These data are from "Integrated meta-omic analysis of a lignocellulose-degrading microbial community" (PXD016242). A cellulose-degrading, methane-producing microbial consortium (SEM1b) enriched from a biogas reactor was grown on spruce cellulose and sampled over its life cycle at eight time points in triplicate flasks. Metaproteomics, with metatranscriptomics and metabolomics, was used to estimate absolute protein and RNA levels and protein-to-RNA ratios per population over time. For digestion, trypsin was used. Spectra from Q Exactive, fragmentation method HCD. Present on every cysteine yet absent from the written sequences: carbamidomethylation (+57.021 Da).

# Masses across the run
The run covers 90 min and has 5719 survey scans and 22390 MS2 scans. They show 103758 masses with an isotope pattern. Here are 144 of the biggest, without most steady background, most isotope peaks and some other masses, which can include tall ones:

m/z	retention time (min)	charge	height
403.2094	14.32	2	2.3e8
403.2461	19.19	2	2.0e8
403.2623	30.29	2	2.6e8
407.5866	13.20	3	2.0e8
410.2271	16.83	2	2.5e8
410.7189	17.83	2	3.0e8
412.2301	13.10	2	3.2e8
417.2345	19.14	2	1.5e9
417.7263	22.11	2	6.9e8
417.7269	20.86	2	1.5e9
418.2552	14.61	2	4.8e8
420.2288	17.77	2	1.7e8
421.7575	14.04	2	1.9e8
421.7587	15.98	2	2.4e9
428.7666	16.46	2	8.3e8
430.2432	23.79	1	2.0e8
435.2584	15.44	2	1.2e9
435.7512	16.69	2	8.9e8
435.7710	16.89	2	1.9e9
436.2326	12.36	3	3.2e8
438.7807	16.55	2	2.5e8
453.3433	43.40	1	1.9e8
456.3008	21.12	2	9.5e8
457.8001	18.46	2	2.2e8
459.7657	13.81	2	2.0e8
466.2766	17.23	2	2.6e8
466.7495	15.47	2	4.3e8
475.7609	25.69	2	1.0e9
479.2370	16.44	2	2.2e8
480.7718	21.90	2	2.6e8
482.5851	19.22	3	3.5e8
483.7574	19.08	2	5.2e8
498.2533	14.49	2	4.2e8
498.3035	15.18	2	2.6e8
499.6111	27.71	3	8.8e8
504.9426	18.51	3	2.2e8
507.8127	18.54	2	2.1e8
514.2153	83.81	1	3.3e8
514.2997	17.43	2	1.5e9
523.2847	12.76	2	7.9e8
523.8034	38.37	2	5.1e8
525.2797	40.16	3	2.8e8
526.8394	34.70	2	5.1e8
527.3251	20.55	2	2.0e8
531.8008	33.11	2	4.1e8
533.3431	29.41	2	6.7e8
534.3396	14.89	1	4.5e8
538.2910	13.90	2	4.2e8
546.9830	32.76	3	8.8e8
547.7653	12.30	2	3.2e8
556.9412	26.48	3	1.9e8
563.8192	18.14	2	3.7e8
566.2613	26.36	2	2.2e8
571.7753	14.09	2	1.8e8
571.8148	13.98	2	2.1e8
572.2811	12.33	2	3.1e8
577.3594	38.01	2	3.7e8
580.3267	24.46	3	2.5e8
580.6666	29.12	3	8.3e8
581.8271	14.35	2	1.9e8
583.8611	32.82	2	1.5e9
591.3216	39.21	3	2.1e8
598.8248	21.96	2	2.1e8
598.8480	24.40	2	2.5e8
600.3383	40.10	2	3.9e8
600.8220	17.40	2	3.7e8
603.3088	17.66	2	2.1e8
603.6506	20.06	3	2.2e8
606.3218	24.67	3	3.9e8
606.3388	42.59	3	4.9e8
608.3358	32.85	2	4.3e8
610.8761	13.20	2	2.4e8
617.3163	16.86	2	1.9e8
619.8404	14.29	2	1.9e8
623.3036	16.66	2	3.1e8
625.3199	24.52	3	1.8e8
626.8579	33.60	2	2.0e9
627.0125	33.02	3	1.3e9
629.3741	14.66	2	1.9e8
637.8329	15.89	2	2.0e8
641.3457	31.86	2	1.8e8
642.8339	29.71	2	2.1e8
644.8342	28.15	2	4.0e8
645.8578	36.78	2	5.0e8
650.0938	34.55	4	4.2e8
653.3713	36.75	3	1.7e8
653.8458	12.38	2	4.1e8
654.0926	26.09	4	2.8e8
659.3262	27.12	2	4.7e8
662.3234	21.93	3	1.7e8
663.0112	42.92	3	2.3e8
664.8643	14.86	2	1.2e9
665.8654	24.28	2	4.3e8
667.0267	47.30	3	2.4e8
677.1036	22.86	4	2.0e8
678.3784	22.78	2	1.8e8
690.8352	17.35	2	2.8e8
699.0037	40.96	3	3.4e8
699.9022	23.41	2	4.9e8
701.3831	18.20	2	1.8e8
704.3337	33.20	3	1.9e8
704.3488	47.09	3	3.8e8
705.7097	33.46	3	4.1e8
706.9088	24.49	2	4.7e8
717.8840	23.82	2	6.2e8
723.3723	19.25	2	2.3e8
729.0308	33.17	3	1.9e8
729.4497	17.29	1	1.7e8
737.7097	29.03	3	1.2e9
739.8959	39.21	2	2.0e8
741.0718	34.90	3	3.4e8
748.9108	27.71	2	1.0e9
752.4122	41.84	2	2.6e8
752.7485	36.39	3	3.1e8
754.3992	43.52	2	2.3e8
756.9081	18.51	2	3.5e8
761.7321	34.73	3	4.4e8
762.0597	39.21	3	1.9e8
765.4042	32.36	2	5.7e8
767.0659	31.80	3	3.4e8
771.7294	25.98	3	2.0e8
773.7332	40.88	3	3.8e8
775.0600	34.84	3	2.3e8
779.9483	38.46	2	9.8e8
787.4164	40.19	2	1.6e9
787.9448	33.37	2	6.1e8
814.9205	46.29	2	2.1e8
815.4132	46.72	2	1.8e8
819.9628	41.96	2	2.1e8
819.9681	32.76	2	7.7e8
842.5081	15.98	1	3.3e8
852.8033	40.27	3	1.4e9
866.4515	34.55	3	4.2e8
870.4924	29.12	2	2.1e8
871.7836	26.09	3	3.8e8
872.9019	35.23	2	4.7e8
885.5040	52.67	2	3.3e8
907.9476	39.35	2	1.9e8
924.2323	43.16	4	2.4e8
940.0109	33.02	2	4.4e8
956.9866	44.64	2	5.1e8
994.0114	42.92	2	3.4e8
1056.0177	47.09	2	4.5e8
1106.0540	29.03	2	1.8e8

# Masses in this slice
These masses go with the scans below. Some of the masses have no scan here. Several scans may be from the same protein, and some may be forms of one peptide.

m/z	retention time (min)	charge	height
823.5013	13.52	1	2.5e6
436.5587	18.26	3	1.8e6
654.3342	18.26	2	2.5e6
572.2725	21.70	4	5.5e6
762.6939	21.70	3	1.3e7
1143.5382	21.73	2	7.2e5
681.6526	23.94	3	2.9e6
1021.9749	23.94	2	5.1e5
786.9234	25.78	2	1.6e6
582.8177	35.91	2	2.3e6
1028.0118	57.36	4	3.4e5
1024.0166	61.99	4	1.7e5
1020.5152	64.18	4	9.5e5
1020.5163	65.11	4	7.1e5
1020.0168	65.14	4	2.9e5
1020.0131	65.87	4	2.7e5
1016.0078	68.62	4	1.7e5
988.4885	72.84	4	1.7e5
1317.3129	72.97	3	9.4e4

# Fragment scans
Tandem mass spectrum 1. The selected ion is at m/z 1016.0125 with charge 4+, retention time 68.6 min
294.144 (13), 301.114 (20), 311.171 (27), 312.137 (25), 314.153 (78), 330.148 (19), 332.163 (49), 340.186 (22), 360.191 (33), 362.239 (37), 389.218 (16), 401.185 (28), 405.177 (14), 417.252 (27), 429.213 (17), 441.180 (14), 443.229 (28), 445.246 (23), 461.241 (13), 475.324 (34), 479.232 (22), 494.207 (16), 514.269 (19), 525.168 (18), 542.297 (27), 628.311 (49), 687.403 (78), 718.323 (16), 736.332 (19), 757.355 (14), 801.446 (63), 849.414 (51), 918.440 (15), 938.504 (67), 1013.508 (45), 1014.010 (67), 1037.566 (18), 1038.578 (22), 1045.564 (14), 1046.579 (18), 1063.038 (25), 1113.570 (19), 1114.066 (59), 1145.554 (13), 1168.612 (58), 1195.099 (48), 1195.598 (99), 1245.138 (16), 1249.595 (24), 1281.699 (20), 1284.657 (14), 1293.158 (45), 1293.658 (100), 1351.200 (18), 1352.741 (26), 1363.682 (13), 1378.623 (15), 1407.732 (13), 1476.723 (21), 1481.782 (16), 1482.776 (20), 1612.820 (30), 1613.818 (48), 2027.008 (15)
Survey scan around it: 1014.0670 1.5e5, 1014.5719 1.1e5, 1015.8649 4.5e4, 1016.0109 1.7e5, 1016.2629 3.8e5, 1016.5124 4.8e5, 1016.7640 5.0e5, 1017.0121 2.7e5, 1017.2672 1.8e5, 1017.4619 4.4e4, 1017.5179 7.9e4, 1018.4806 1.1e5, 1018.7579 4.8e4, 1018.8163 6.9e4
Interpretation: ISMIFQEPMTALNPVYTVGDQIMEAIMVHNPDISKK - 99%
Source protein: Oligopeptide transport ATP-binding protein AppD (appD, B5Y897, Coprothermobacter proteolyticus)
Fragment assignments:
301.11	int. GDQ
311.17	int. NPV
312.14	int. PMT-H2O
314.15	b3-H2O
330.15	int. PMT
332.16	b3
360.19	int. PVY
362.24	y3
389.22	int. IFQ
401.19	int. PMTA
405.18	int. FQE
417.25	a4
445.25	b4
461.24	y8-NH3^2
475.32	y4
479.23	int. SMIF
514.27	int. PMTAL
628.31	int. PMTALN
687.40	y6
801.45	y7
849.41	b7
938.50	y8
1013.51	y18^2
1014.01	y18^2 iso1
1037.57	y9
1038.58	y9 iso1
1063.04	y19^2
1113.57	y20^2
1168.61	y10
1195.10	y21^2
1195.60	y21^2 iso1
1249.60	b11
1281.70	y11
1293.16	y23^2
1293.66	y23^2 iso1
1352.74	y12
1476.72	b13
1481.78	y13
1482.78	y13 iso1
1612.82	y14
1613.82	y14 iso1

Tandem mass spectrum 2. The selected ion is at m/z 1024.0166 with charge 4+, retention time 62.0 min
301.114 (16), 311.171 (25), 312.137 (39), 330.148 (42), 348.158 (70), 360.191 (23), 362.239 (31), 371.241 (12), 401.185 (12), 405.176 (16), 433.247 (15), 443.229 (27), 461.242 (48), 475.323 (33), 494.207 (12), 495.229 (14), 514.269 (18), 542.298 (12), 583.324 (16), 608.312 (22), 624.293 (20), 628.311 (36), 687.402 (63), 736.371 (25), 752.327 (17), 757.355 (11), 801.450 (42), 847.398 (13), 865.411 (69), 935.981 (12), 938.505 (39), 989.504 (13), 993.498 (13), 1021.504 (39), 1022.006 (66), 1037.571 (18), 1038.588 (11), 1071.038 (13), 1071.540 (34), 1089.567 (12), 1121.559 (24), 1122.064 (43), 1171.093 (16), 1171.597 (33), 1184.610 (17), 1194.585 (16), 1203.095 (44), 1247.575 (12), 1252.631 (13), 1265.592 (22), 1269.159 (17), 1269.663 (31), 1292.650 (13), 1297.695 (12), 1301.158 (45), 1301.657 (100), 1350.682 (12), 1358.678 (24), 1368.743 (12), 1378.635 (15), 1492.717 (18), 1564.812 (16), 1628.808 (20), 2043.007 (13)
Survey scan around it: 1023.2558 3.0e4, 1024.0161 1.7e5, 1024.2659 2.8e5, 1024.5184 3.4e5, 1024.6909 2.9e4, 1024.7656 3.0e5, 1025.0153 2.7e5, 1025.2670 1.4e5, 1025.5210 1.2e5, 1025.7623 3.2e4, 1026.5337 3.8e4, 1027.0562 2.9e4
Relative to scan 1, this peptide measures about 32.02 Da heavier. Recurring here: that scan's y3, y4, y6, y7, y8 and y9.
Interpretation: ISM[+15.9949]IFQEPMTALNPVYTVGDQIMEAIM[+15.9949]VHNPDISKK - 90%
Source protein: Oligopeptide transport ATP-binding protein AppD (appD, B5Y897, Coprothermobacter proteolyticus)
Fragment assignments:
301.11	int. GDQ
311.17	int. NPV
330.15	b3-H2O
348.16	b3
360.19	int. PVY
362.24	y3
401.19	int. PMTA
405.18	int. FQE
433.25	a4
443.23	b4-H2O
461.24	b4
475.32	y4
495.23	int. SM[+15.9949]IF
514.27	int. PMTAL
608.31	b5
628.31	int. PMTALN
687.40	y6
736.37	b6
801.45	y7
847.40	b7-H2O
865.41	b7
938.51	y8
989.50	y18-CH4SO^2
1021.50	y18^2
1022.01	y18^2 iso1
1037.57	y9
1071.04	y19^2
1089.57	y20-CH4SO^2
1121.56	y20^2
1122.06	y20^2 iso1
1171.09	y21-CH4SO^2
1171.60	y21-CH4SO^2 iso1
1184.61	y10
1194.59	y21-NH3^2
1203.10	y21^2
1247.58	b11-H2O
1252.63	y22^2
1265.59	b11
1269.16	y23-CH4SO^2
1269.66	y23-CH4SO^2 iso1
1292.65	y23-NH3^2
1297.70	y11
1301.16	y23^2
1301.66	y23^2 iso1
1368.74	y12
1492.72	b13
1564.81	y14-CH4SO
1628.81	y14

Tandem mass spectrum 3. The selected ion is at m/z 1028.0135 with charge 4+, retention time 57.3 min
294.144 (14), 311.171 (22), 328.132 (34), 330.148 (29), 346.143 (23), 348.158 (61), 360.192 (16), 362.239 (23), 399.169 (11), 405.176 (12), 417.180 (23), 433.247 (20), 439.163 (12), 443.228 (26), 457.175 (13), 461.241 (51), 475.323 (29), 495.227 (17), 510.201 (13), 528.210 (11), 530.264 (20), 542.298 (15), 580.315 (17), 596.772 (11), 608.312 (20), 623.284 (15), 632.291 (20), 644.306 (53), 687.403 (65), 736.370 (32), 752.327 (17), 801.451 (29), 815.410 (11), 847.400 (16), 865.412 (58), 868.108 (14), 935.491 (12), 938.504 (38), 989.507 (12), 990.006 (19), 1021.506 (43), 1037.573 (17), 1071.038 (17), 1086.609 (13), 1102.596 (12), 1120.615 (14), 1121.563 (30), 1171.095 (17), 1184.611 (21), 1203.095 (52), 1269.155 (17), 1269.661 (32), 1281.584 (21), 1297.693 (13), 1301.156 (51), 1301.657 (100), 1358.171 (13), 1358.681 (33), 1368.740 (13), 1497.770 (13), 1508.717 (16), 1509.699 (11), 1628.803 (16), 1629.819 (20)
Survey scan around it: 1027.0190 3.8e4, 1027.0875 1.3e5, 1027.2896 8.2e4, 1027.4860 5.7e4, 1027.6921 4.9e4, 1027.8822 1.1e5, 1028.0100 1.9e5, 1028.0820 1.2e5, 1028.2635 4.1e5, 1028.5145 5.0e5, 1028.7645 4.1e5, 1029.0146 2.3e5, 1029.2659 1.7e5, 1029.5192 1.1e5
Against scan 2, this peptide measures about 15.99 Da heavier. The peaks in common include that scan's y11, y12, y14, y18^2, y19^2, y20^2, y21^2 and y23^2. Shifted by that mass: scan 2's b11 to 1281.58, b13 to 1508.72.
Interpretation: ISM[+31.9898]IFQEPMTALNPVYTVGDQIMEAIM[+15.9949]VHNPDISKK - 75% / ISMIFQEPM[+31.9898]TALNPVYTVGDQIMEAIM[+15.9949]VHNPDISKK - 10%
Source protein: Oligopeptide transport ATP-binding protein AppD (appD, B5Y897, Coprothermobacter proteolyticus)
Fragment assignments (best match):
311.17	int. NPV
330.15	int. PMT
346.14	b3-H2O
360.19	int. PVY
362.24	y3
405.18	int. FQE
461.24	y8-NH3^2
475.32	y4
687.40	y6
801.45	y7
938.50	y8
989.51	y18-CH4SO^2
990.01	y18-CH4SO^2 iso1
1021.51	y18^2
1037.57	y9
1071.04	y19^2
1120.62	y10-CH4SO
1121.56	y20^2
1171.10	y21-CH4SO^2
1184.61	y10
1203.10	y21^2
1269.16	y23-CH4SO^2
1269.66	y23-CH4SO^2 iso1
1281.58	b11
1297.69	y11
1301.16	y23^2
1301.66	y23^2 iso1
1358.17	y24^2
1358.68	y24^2 iso1
1368.74	y12
1497.77	y13
1508.72	b13
1628.80	y14
1629.82	y14 iso1

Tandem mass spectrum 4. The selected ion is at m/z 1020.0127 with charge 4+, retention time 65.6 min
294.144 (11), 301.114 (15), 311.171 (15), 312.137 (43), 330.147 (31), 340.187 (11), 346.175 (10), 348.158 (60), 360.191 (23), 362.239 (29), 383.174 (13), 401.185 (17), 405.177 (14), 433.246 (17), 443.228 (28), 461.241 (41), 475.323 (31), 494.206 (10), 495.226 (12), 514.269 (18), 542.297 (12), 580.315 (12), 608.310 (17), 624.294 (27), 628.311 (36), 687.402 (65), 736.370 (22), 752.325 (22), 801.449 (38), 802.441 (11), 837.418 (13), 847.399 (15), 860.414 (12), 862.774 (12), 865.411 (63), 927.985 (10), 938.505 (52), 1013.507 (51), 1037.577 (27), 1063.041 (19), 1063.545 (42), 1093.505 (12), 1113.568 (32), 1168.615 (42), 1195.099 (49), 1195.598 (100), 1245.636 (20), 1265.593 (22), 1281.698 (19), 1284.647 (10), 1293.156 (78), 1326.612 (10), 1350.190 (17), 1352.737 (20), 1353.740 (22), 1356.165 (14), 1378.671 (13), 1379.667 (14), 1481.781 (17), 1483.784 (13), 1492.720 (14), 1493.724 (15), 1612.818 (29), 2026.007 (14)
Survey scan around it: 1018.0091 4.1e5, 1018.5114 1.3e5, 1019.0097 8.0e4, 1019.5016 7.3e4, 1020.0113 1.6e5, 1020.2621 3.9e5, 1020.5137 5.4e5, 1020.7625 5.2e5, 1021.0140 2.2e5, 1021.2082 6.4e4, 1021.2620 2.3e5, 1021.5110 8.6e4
Against scan 2, the neutral mass is about 16.02 Da lighter. The peaks in common include scan 2's b11, b13, y3, y4, y6, y7, y8 and y9. Shifted by that mass, divided by the ion's charge: scan 2's y10 to 1168.62, y11 to 1281.70, y12 to 1352.74, y14 to 1612.82, y18^2 to 1013.51.
Interpretation: ISM[+15.9949]IFQEPMTALNPVYTVGDQIMEAIMVHNPDISKK - 99%
Source protein: Oligopeptide transport ATP-binding protein AppD (appD, B5Y897, Coprothermobacter proteolyticus)
Fragment assignments:
301.11	int. GDQ
311.17	int. NPV
330.15	b3-H2O
348.16	b3
360.19	int. PVY
362.24	y3
401.19	int. PMTA
405.18	int. FQE
433.25	a4
443.23	b4-H2O
461.24	b4
475.32	y4
495.23	int. SM[+15.9949]IF
514.27	int. PMTAL
580.32	a5
608.31	b5
628.31	int. PMTALN
687.40	y6
736.37	b6
801.45	y7
837.42	a7
847.40	b7-H2O
865.41	b7
938.51	y8
1013.51	y18^2
1037.58	y9
1063.04	y19^2
1063.55	y19^2 iso1
1093.51	b9
1113.57	y20^2
1168.62	y10
1195.10	y21^2
1195.60	y21^2 iso1
1265.59	b11
1281.70	y11
1284.65	y23-NH3^2
1293.16	y23^2
1350.19	y24^2
1352.74	y12
1353.74	y12 iso1
1378.67	b12
1379.67	b12 iso1
1481.78	y13
1492.72	b13
1493.72	b13 iso1
1612.82	y14
2026.01	y18

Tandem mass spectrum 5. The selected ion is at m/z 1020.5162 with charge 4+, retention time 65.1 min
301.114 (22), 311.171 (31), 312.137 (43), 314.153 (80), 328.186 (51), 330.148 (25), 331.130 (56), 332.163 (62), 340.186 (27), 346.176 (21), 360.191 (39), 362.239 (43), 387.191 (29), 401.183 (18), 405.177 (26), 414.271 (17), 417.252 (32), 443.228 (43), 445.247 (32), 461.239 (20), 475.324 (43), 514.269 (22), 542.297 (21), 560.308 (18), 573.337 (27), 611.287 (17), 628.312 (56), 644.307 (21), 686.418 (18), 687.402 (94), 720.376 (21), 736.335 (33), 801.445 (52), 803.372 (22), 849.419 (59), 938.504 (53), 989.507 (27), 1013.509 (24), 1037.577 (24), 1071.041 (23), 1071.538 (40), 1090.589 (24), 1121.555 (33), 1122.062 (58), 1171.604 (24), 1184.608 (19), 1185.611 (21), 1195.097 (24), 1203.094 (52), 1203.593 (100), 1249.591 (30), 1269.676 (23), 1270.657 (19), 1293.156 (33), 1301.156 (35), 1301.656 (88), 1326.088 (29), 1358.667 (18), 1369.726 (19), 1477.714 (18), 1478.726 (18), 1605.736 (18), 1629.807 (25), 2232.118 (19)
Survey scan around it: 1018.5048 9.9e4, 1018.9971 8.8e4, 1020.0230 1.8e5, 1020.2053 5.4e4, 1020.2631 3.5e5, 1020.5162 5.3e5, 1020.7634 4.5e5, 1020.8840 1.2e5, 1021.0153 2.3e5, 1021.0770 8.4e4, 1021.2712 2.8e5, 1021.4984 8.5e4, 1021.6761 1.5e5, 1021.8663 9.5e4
Interpretation: ISMIFQEPMTALNPVYTVGDQIMEAIM[+15.9949]VHNPDISKK via the M+2 peak - 45% / ISMIFQEPMTALN[+0.9840]PVYTVGDQIMEAIM[+15.9949]VHNPDISKK via the M+1 peak - 40%
Source protein: Oligopeptide transport ATP-binding protein AppD (appD, B5Y897, Coprothermobacter proteolyticus)
Fragment assignments (best match):
301.11	int. GDQ
311.17	int. NPV
312.14	int. PMT-H2O
314.15	b3-H2O
330.15	int. PMT
332.16	b3
360.19	int. PVY
362.24	y3
401.18	int. PMTA
405.18	int. FQE
417.25	a4
445.25	b4
461.24	y8-NH3^2
475.32	y4
514.27	int. PMTAL
560.31	int. PVYTV
628.31	int. PMTALN
687.40	y6
720.38	b6
801.45	y7
849.42	b7
938.50	y8
1037.58	y9
1071.04	y19^2
1071.54	y19^2 iso1
1121.56	y20^2
1122.06	y20^2 iso1
1184.61	y10
1185.61	y10 iso1
1203.09	y21^2
1203.59	y21^2 iso1
1249.59	b11
1301.16	y23^2
1301.66	y23^2 iso1

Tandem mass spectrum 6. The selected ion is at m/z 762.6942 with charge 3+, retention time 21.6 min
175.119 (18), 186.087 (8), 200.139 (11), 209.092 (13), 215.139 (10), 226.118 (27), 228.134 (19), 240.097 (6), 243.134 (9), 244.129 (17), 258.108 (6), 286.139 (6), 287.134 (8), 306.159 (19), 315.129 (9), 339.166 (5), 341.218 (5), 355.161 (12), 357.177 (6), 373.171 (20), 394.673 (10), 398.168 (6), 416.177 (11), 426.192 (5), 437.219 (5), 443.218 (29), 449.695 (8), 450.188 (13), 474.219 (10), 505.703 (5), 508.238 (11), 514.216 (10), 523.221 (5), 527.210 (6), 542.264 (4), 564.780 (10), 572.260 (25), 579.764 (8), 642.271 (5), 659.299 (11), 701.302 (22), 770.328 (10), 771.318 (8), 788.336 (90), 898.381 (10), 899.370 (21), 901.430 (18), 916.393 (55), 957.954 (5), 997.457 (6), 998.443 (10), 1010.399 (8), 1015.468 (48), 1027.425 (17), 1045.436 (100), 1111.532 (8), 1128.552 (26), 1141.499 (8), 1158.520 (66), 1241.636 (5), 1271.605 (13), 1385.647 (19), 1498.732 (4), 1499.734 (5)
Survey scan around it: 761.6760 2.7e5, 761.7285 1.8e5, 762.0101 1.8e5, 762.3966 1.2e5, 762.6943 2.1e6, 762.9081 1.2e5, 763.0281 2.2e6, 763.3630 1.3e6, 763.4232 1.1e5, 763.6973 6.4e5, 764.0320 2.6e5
Interpretation: DKETGQEINILEQSEEHMR - 99%
Source protein: Oligopeptide transport ATP-binding protein AppD (appD, B5Y897, Coprothermobacter proteolyticus)
Fragment assignments:
175.12	y1
186.09	int. GQ
200.14	int. IN-CO
215.14	int. EI-CO
226.12	b2-H2O
228.13	int. IN
240.10	int. QE-H2O
243.13	int. EI
244.13	b2
258.11	int. QE
287.13	int. TGQ
306.16	y2
315.13	int. GQE
339.17	int. EIN-H2O
341.22	int. INI
355.16	b3-H2O
357.18	int. EIN
373.17	b3
394.67	b7^2
416.18	int. ETGQ
426.19	y3-NH3
443.22	y3
449.70	y7-H2O^2
450.19	y7-NH3^2
474.22	b4
508.24	b9^2
514.22	b5-NH3
523.22	y8^2
564.78	b10^2
572.26	y4
579.76	y9^2
642.27	b6-NH3
659.30	b6
701.30	y5
770.33	b7-H2O
771.32	b7-NH3
788.34	b7
898.38	y7-H2O
899.37	y7-NH3
901.43	b8
916.39	y7
997.46	b9-H2O
998.44	b9-NH3
1015.47	b9
1027.43	y8-H2O
1045.44	y8
1111.53	b10-NH3
1128.55	b10
1141.50	y9-NH3
1158.52	y9
1241.64	b11
1271.61	y10
1385.65	y11
1498.73	b13
1499.73	b13 iso1

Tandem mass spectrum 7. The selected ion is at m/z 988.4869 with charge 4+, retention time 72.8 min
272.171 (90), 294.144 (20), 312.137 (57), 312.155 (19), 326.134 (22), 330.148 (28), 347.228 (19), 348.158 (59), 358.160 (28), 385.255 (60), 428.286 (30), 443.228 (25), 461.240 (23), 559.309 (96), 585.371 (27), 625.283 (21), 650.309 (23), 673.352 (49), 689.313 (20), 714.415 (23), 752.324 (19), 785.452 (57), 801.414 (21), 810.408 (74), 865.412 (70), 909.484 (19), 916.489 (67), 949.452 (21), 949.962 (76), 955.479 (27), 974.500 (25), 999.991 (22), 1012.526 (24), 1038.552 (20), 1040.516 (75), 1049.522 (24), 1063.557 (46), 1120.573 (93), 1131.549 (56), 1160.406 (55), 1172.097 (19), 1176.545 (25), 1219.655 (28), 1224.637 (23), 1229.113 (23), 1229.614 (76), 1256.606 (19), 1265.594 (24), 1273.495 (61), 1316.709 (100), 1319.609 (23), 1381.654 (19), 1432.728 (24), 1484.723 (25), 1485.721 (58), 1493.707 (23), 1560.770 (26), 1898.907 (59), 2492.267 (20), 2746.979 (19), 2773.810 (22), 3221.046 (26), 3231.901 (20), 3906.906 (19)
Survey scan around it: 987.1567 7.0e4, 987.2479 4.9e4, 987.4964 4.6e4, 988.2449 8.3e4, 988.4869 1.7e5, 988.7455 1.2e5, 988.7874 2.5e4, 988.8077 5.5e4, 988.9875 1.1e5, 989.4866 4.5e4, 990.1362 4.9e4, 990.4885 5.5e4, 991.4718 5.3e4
Interpretation: ISM[+15.9949]IFQEPMTALNPVYTVGDQ[+0.9840]IMEAIMVHNPDISK via the M+1 peak - 55% / ISM[+15.9949]IFQEPMTALN[+0.9840]PVYTVGDQIMEAIMVHNPDISK via the M+1 peak - 20% / ISM[+15.9949]IFQEPMTALNPVYTVGDQIMEAIMVHNPDISK via the M+2 peak - 15%
Source protein: Oligopeptide transport ATP-binding protein AppD (appD, B5Y897, Coprothermobacter proteolyticus)
Fragment assignments (best match):
330.15	b3-H2O
347.23	y3
348.16	b3
358.16	int. DQ[+0.9840]I
443.23	b4-H2O
461.24	b4
559.31	y5
673.35	y6
801.41	b7-CH4SO
810.41	y7
865.41	b7
909.48	y8
949.96	y17^2
1040.52	y9
1131.55	y20^2
1176.55	b10-H2O
1224.64	y11
1229.61	y22^2
1265.59	b11
1484.72	y13
1485.72	y27-H2O^2
1898.91	y17

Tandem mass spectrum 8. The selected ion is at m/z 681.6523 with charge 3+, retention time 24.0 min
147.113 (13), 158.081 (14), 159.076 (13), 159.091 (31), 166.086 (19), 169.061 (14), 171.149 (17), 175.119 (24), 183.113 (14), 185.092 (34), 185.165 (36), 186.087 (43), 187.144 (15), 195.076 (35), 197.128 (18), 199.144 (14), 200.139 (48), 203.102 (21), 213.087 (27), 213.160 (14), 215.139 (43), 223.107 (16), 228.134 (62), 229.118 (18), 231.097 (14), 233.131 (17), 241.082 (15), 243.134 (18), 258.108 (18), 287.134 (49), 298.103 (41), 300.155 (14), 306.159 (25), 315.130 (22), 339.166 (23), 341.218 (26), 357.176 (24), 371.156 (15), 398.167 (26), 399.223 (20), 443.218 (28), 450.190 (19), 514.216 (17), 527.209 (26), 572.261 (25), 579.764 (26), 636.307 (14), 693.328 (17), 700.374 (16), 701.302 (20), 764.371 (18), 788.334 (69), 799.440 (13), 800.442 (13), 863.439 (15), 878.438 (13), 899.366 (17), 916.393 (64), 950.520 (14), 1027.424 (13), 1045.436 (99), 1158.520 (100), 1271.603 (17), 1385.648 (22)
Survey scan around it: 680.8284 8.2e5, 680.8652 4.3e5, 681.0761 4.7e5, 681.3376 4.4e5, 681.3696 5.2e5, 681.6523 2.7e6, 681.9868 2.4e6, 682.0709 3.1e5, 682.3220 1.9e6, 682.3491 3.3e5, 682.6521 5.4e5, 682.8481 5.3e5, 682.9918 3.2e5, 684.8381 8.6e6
Relative to scan 6, this peptide measures about 243.13 Da lighter. Recurring here: scan 6's y4, y5, y7, y8, y9, y9^2, y10 and y11. Moved by the same mass: that scan's b4 to 231.10 (b2 here).
Interpretation: ETGQEINILEQSEEHMR - 99%
Source protein: Oligopeptide transport ATP-binding protein AppD (appD, B5Y897, Coprothermobacter proteolyticus)
Fragment assignments:
159.08	int. TG
175.12	y1
186.09	int. GQ
200.14	int. IN-CO
203.10	a2
213.09	b2-H2O
215.14	int. EI-CO
228.13	int. IN
231.10	b2
243.13	int. EI
258.11	int. QE
287.13	int. TGQ
306.16	y2
315.13	int. GQE
339.17	int. EIN-H2O
341.22	int. INI
357.18	int. EIN
398.17	b4-H2O
443.22	y3
450.19	y7-NH3^2
514.22	y8-H2O^2
527.21	b5-H2O
572.26	y4
579.76	y9^2
636.31	y10^2
693.33	y11^2
701.30	y5
788.33	y6
899.37	y7-NH3
916.39	y7
1027.42	y8-H2O
1045.44	y8
1158.52	y9
1271.60	y10
1385.65	y11

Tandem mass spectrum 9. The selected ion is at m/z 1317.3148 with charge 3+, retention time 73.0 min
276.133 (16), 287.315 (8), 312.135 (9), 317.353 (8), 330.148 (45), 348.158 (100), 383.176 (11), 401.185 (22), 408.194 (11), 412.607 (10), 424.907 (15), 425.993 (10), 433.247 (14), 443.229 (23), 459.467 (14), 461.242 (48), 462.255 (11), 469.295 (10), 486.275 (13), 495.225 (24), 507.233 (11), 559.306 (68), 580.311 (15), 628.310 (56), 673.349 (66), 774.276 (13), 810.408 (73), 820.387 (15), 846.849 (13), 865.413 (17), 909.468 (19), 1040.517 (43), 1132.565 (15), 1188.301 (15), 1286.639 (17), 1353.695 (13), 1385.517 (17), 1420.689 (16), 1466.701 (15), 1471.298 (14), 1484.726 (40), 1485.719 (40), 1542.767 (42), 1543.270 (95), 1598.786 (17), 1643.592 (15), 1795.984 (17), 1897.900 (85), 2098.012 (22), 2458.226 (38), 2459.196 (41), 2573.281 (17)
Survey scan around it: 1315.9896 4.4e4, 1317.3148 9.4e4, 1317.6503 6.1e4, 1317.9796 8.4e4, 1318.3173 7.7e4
Interpretation: ISM[+15.9949]IFQEPMTALNPVYTVGDQIMEAIMVHNPDISK via the M+1 peak - 80% / ISM[+15.9949]IFQEPMTALN[+0.9840]PVYTVGDQIMEAIMVHNPDISK - 10%
Source protein: Oligopeptide transport ATP-binding protein AppD (appD, B5Y897, Coprothermobacter proteolyticus)
Fragment assignments (best match):
276.13	int. FQ
330.15	b3-H2O
348.16	b3
401.19	int. PMTA
408.19	int. M[+15.9949]IF
433.25	a4
443.23	b4-H2O
461.24	b4
462.26	y4
495.23	int. SM[+15.9949]IF
559.31	y5
628.31	int. PMTALN
673.35	y6
810.41	y7
865.41	b7
909.47	y8
1040.52	y9
1353.70	y12
1466.70	y13-H2O
1484.73	y13
1485.72	y27-NH3^2
1542.77	y28^2
1543.27	y28^2 iso1
1598.79	y29-NH3^2
1897.90	y17
2098.01	y19

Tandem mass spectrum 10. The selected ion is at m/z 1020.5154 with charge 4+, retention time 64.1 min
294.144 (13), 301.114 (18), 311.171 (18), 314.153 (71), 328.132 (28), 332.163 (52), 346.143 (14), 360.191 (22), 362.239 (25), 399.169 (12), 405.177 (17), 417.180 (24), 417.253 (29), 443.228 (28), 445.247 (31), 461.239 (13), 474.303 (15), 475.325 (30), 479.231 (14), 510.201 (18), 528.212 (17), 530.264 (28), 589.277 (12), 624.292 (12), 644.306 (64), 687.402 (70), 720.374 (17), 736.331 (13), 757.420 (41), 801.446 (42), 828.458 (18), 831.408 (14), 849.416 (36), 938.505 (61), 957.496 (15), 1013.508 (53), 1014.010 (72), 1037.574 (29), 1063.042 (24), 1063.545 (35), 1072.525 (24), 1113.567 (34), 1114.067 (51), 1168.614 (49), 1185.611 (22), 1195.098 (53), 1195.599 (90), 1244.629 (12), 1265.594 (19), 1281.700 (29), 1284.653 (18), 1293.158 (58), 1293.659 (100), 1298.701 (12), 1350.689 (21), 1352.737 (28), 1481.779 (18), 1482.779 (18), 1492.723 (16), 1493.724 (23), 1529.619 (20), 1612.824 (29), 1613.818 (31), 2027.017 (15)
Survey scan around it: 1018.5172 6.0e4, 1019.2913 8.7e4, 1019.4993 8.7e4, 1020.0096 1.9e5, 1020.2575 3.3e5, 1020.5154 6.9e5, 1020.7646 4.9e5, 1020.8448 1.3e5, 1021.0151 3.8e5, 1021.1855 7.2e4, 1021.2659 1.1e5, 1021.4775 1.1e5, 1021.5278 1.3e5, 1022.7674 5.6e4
Interpretation: ISMIFQEPM[+15.9949]TALNPVYTVGDQIMEAIMVHNPDISKK via the M+2 peak - 95%
Source protein: Oligopeptide transport ATP-binding protein AppD (appD, B5Y897, Coprothermobacter proteolyticus)
Fragment assignments:
301.11	int. GDQ
311.17	int. NPV
314.15	b3-H2O
328.13	int. PM[+15.9949]T-H2O
332.16	b3
346.14	int. PM[+15.9949]T
360.19	int. PVY
362.24	y3
405.18	int. FQE
417.18	int. PM[+15.9949]TA
417.25	a4
445.25	b4
461.24	y8-NH3^2
475.33	y4
479.23	int. SMIF
530.26	int. PM[+15.9949]TAL
644.31	int. PM[+15.9949]TALN
687.40	y6
720.37	b6
801.45	y7
831.41	b7-H2O
849.42	b7
938.51	y8
1013.51	y18^2
1014.01	y18^2 iso1
1037.57	y9
1063.04	y19^2
1063.55	y19^2 iso1
1113.57	y20^2
1114.07	y20^2 iso1
1168.61	y10
1195.10	y21^2
1195.60	y21^2 iso1
1244.63	y22^2
1265.59	b11
1281.70	y11
1284.65	y23-NH3^2
1293.16	y23^2
1293.66	y23^2 iso1
1352.74	y12
1481.78	y13
1482.78	y13 iso1
1492.72	b13
1493.72	b13 iso1
1612.82	y14
1613.82	y14 iso1

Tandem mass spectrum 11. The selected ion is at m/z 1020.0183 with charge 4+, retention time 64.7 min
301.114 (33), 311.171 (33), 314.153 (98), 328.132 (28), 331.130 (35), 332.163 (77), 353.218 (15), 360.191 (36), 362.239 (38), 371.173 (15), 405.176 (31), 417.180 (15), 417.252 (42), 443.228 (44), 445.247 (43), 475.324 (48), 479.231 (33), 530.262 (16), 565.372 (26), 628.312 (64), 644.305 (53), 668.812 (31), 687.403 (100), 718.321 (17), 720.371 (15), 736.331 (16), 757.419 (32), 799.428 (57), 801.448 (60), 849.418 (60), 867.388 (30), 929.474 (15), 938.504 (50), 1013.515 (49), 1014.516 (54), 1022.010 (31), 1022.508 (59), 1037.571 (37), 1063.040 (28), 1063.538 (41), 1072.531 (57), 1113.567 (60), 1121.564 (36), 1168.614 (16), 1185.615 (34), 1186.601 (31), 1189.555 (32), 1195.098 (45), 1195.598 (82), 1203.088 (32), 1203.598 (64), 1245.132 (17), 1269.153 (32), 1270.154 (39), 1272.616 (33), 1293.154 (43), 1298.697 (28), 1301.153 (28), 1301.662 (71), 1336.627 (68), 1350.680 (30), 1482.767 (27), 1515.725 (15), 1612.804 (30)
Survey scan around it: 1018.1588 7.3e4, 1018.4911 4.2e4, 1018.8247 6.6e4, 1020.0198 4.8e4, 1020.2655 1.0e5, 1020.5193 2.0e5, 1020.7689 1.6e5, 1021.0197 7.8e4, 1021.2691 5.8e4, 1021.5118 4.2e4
The same precursor as scan 4. A modification may sit on another residue here, which would move the fragments between the two sites. Shared peaks include that scan's y9, y10, y14, y18^2, y19^2, y20^2, y21^2 and y23^2.
Interpretation: ISMIFQEPM[+15.9949]TALNPVYTVGDQIMEAIMVHNPDISKK - 90%
Source protein: Oligopeptide transport ATP-binding protein AppD (appD, B5Y897, Coprothermobacter proteolyticus)
Fragment assignments:
301.11	int. GDQ
311.17	int. NPV
314.15	b3-H2O
332.16	b3
360.19	int. PVY
362.24	y3
405.18	int. FQE
417.18	int. PM[+15.9949]TA
417.25	a4
445.25	b4
475.32	y4
479.23	int. SMIF
530.26	int. PM[+15.9949]TAL
644.31	int. PM[+15.9949]TALN
687.40	y6
720.37	b6
801.45	y7
849.42	b7
938.50	y8
1013.52	y18^2
1037.57	y9
1063.04	y19^2
1063.54	y19^2 iso1
1113.57	y20^2
1168.61	y10
1195.10	y21^2
1195.60	y21^2 iso1
1293.15	y23^2
1612.80	y14

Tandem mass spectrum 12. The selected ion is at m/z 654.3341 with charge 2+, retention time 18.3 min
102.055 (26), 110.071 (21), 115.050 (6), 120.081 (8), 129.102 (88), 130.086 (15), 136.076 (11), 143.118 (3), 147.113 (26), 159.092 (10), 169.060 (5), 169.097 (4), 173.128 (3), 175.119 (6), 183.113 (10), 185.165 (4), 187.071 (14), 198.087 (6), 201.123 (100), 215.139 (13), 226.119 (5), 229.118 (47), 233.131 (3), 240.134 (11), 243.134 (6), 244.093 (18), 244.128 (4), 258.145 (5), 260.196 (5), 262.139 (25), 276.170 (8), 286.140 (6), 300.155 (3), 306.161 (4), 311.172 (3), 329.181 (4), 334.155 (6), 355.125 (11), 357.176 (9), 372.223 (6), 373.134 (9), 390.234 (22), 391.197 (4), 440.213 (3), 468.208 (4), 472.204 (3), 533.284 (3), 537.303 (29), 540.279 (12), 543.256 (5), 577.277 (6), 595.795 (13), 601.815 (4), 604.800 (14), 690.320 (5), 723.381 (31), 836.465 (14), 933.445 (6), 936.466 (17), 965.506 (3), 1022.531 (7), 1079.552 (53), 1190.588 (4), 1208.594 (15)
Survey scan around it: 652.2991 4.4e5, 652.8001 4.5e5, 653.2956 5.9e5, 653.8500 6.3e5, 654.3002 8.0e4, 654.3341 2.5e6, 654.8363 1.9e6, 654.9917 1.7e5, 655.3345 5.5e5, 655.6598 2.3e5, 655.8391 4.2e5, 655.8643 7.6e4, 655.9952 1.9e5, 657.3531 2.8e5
Interpretation: VEGGEIWFKDK - 99%
Source protein: Oligopeptide transport ATP-binding protein AppD (appD, B5Y897, Coprothermobacter proteolyticus)
Fragment assignments:
102.06	immonium E
115.05	int. GG
120.08	immonium F
129.10	y1-H2O
130.09	y1-NH3
147.11	y1
159.09	immonium W
169.06	int. EG-H2O
187.07	int. EG
201.12	a2
215.14	int. EI-CO
229.12	b2
243.13	int. EI
244.09	int. EGG
244.13	y2-H2O
258.15	a3
262.14	y2
276.17	int. FK
286.14	b3
300.16	int. GEI
306.16	int. WF-CO
334.16	int. WF
357.18	int. GGEI
372.22	y3-H2O
373.13	int. EGGE
390.23	y3
391.20	int. FKD
472.20	b5
537.30	y4
540.28	y9^2
577.28	int. WFKD
595.80	y10-H2O^2
604.80	y10^2
723.38	y5
836.47	y6
965.51	y7
1022.53	y8
1079.55	y9
1190.59	y10-H2O
1208.59	y10

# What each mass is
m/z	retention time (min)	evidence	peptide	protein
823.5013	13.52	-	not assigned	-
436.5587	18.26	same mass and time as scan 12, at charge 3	VEGGEIWFKDK	appD
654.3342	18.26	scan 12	VEGGEIWFKDK	appD
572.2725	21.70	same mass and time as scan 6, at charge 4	DKETGQEINILEQSEEHMR	appD
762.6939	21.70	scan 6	DKETGQEINILEQSEEHMR	appD
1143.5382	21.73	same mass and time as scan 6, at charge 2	DKETGQEINILEQSEEHMR	appD
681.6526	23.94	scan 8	ETGQEINILEQSEEHMR	appD
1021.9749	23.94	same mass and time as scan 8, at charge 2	ETGQEINILEQSEEHMR	appD
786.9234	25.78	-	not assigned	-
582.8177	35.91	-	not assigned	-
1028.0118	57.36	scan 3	ISM[+31.9898]IFQEPMTALNPVYTVGDQIMEAIM[+15.9949]VHNPDISKK (site uncertain)	appD
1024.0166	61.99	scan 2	ISM[+15.9949]IFQEPMTALNPVYTVGDQIMEAIM[+15.9949]VHNPDISKK	appD
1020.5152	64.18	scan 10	ISMIFQEPM[+15.9949]TALNPVYTVGDQIMEAIMVHNPDISKK via the M+2 peak	appD
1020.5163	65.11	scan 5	ISMIFQEPMTALNPVYTVGDQIMEAIM[+15.9949]VHNPDISKK via the M+2 peak (uncertain)	appD
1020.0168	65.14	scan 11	ISMIFQEPM[+15.9949]TALNPVYTVGDQIMEAIMVHNPDISKK	appD
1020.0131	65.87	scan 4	ISM[+15.9949]IFQEPMTALNPVYTVGDQIMEAIMVHNPDISKK	appD
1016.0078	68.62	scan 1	ISMIFQEPMTALNPVYTVGDQIMEAIMVHNPDISKK	appD
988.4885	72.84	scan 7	ISM[+15.9949]IFQEPMTALNPVYTVGDQ[+0.9840]IMEAIMVHNPDISK via the M+1 peak (uncertain)	appD
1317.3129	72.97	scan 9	ISM[+15.9949]IFQEPMTALNPVYTVGDQIMEAIMVHNPDISK via the M+1 peak (uncertain)	appD

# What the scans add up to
- Scans 1, 2, 3, 4, 5, 6, 7, 8, 9, 10, 11 and 12: 5 peptides of Oligopeptide transport ATP-binding protein AppD (appD, B5Y897, Coprothermobacter proteolyticus). These scans cover residues 67-94 and 101-136 of its 339 residues.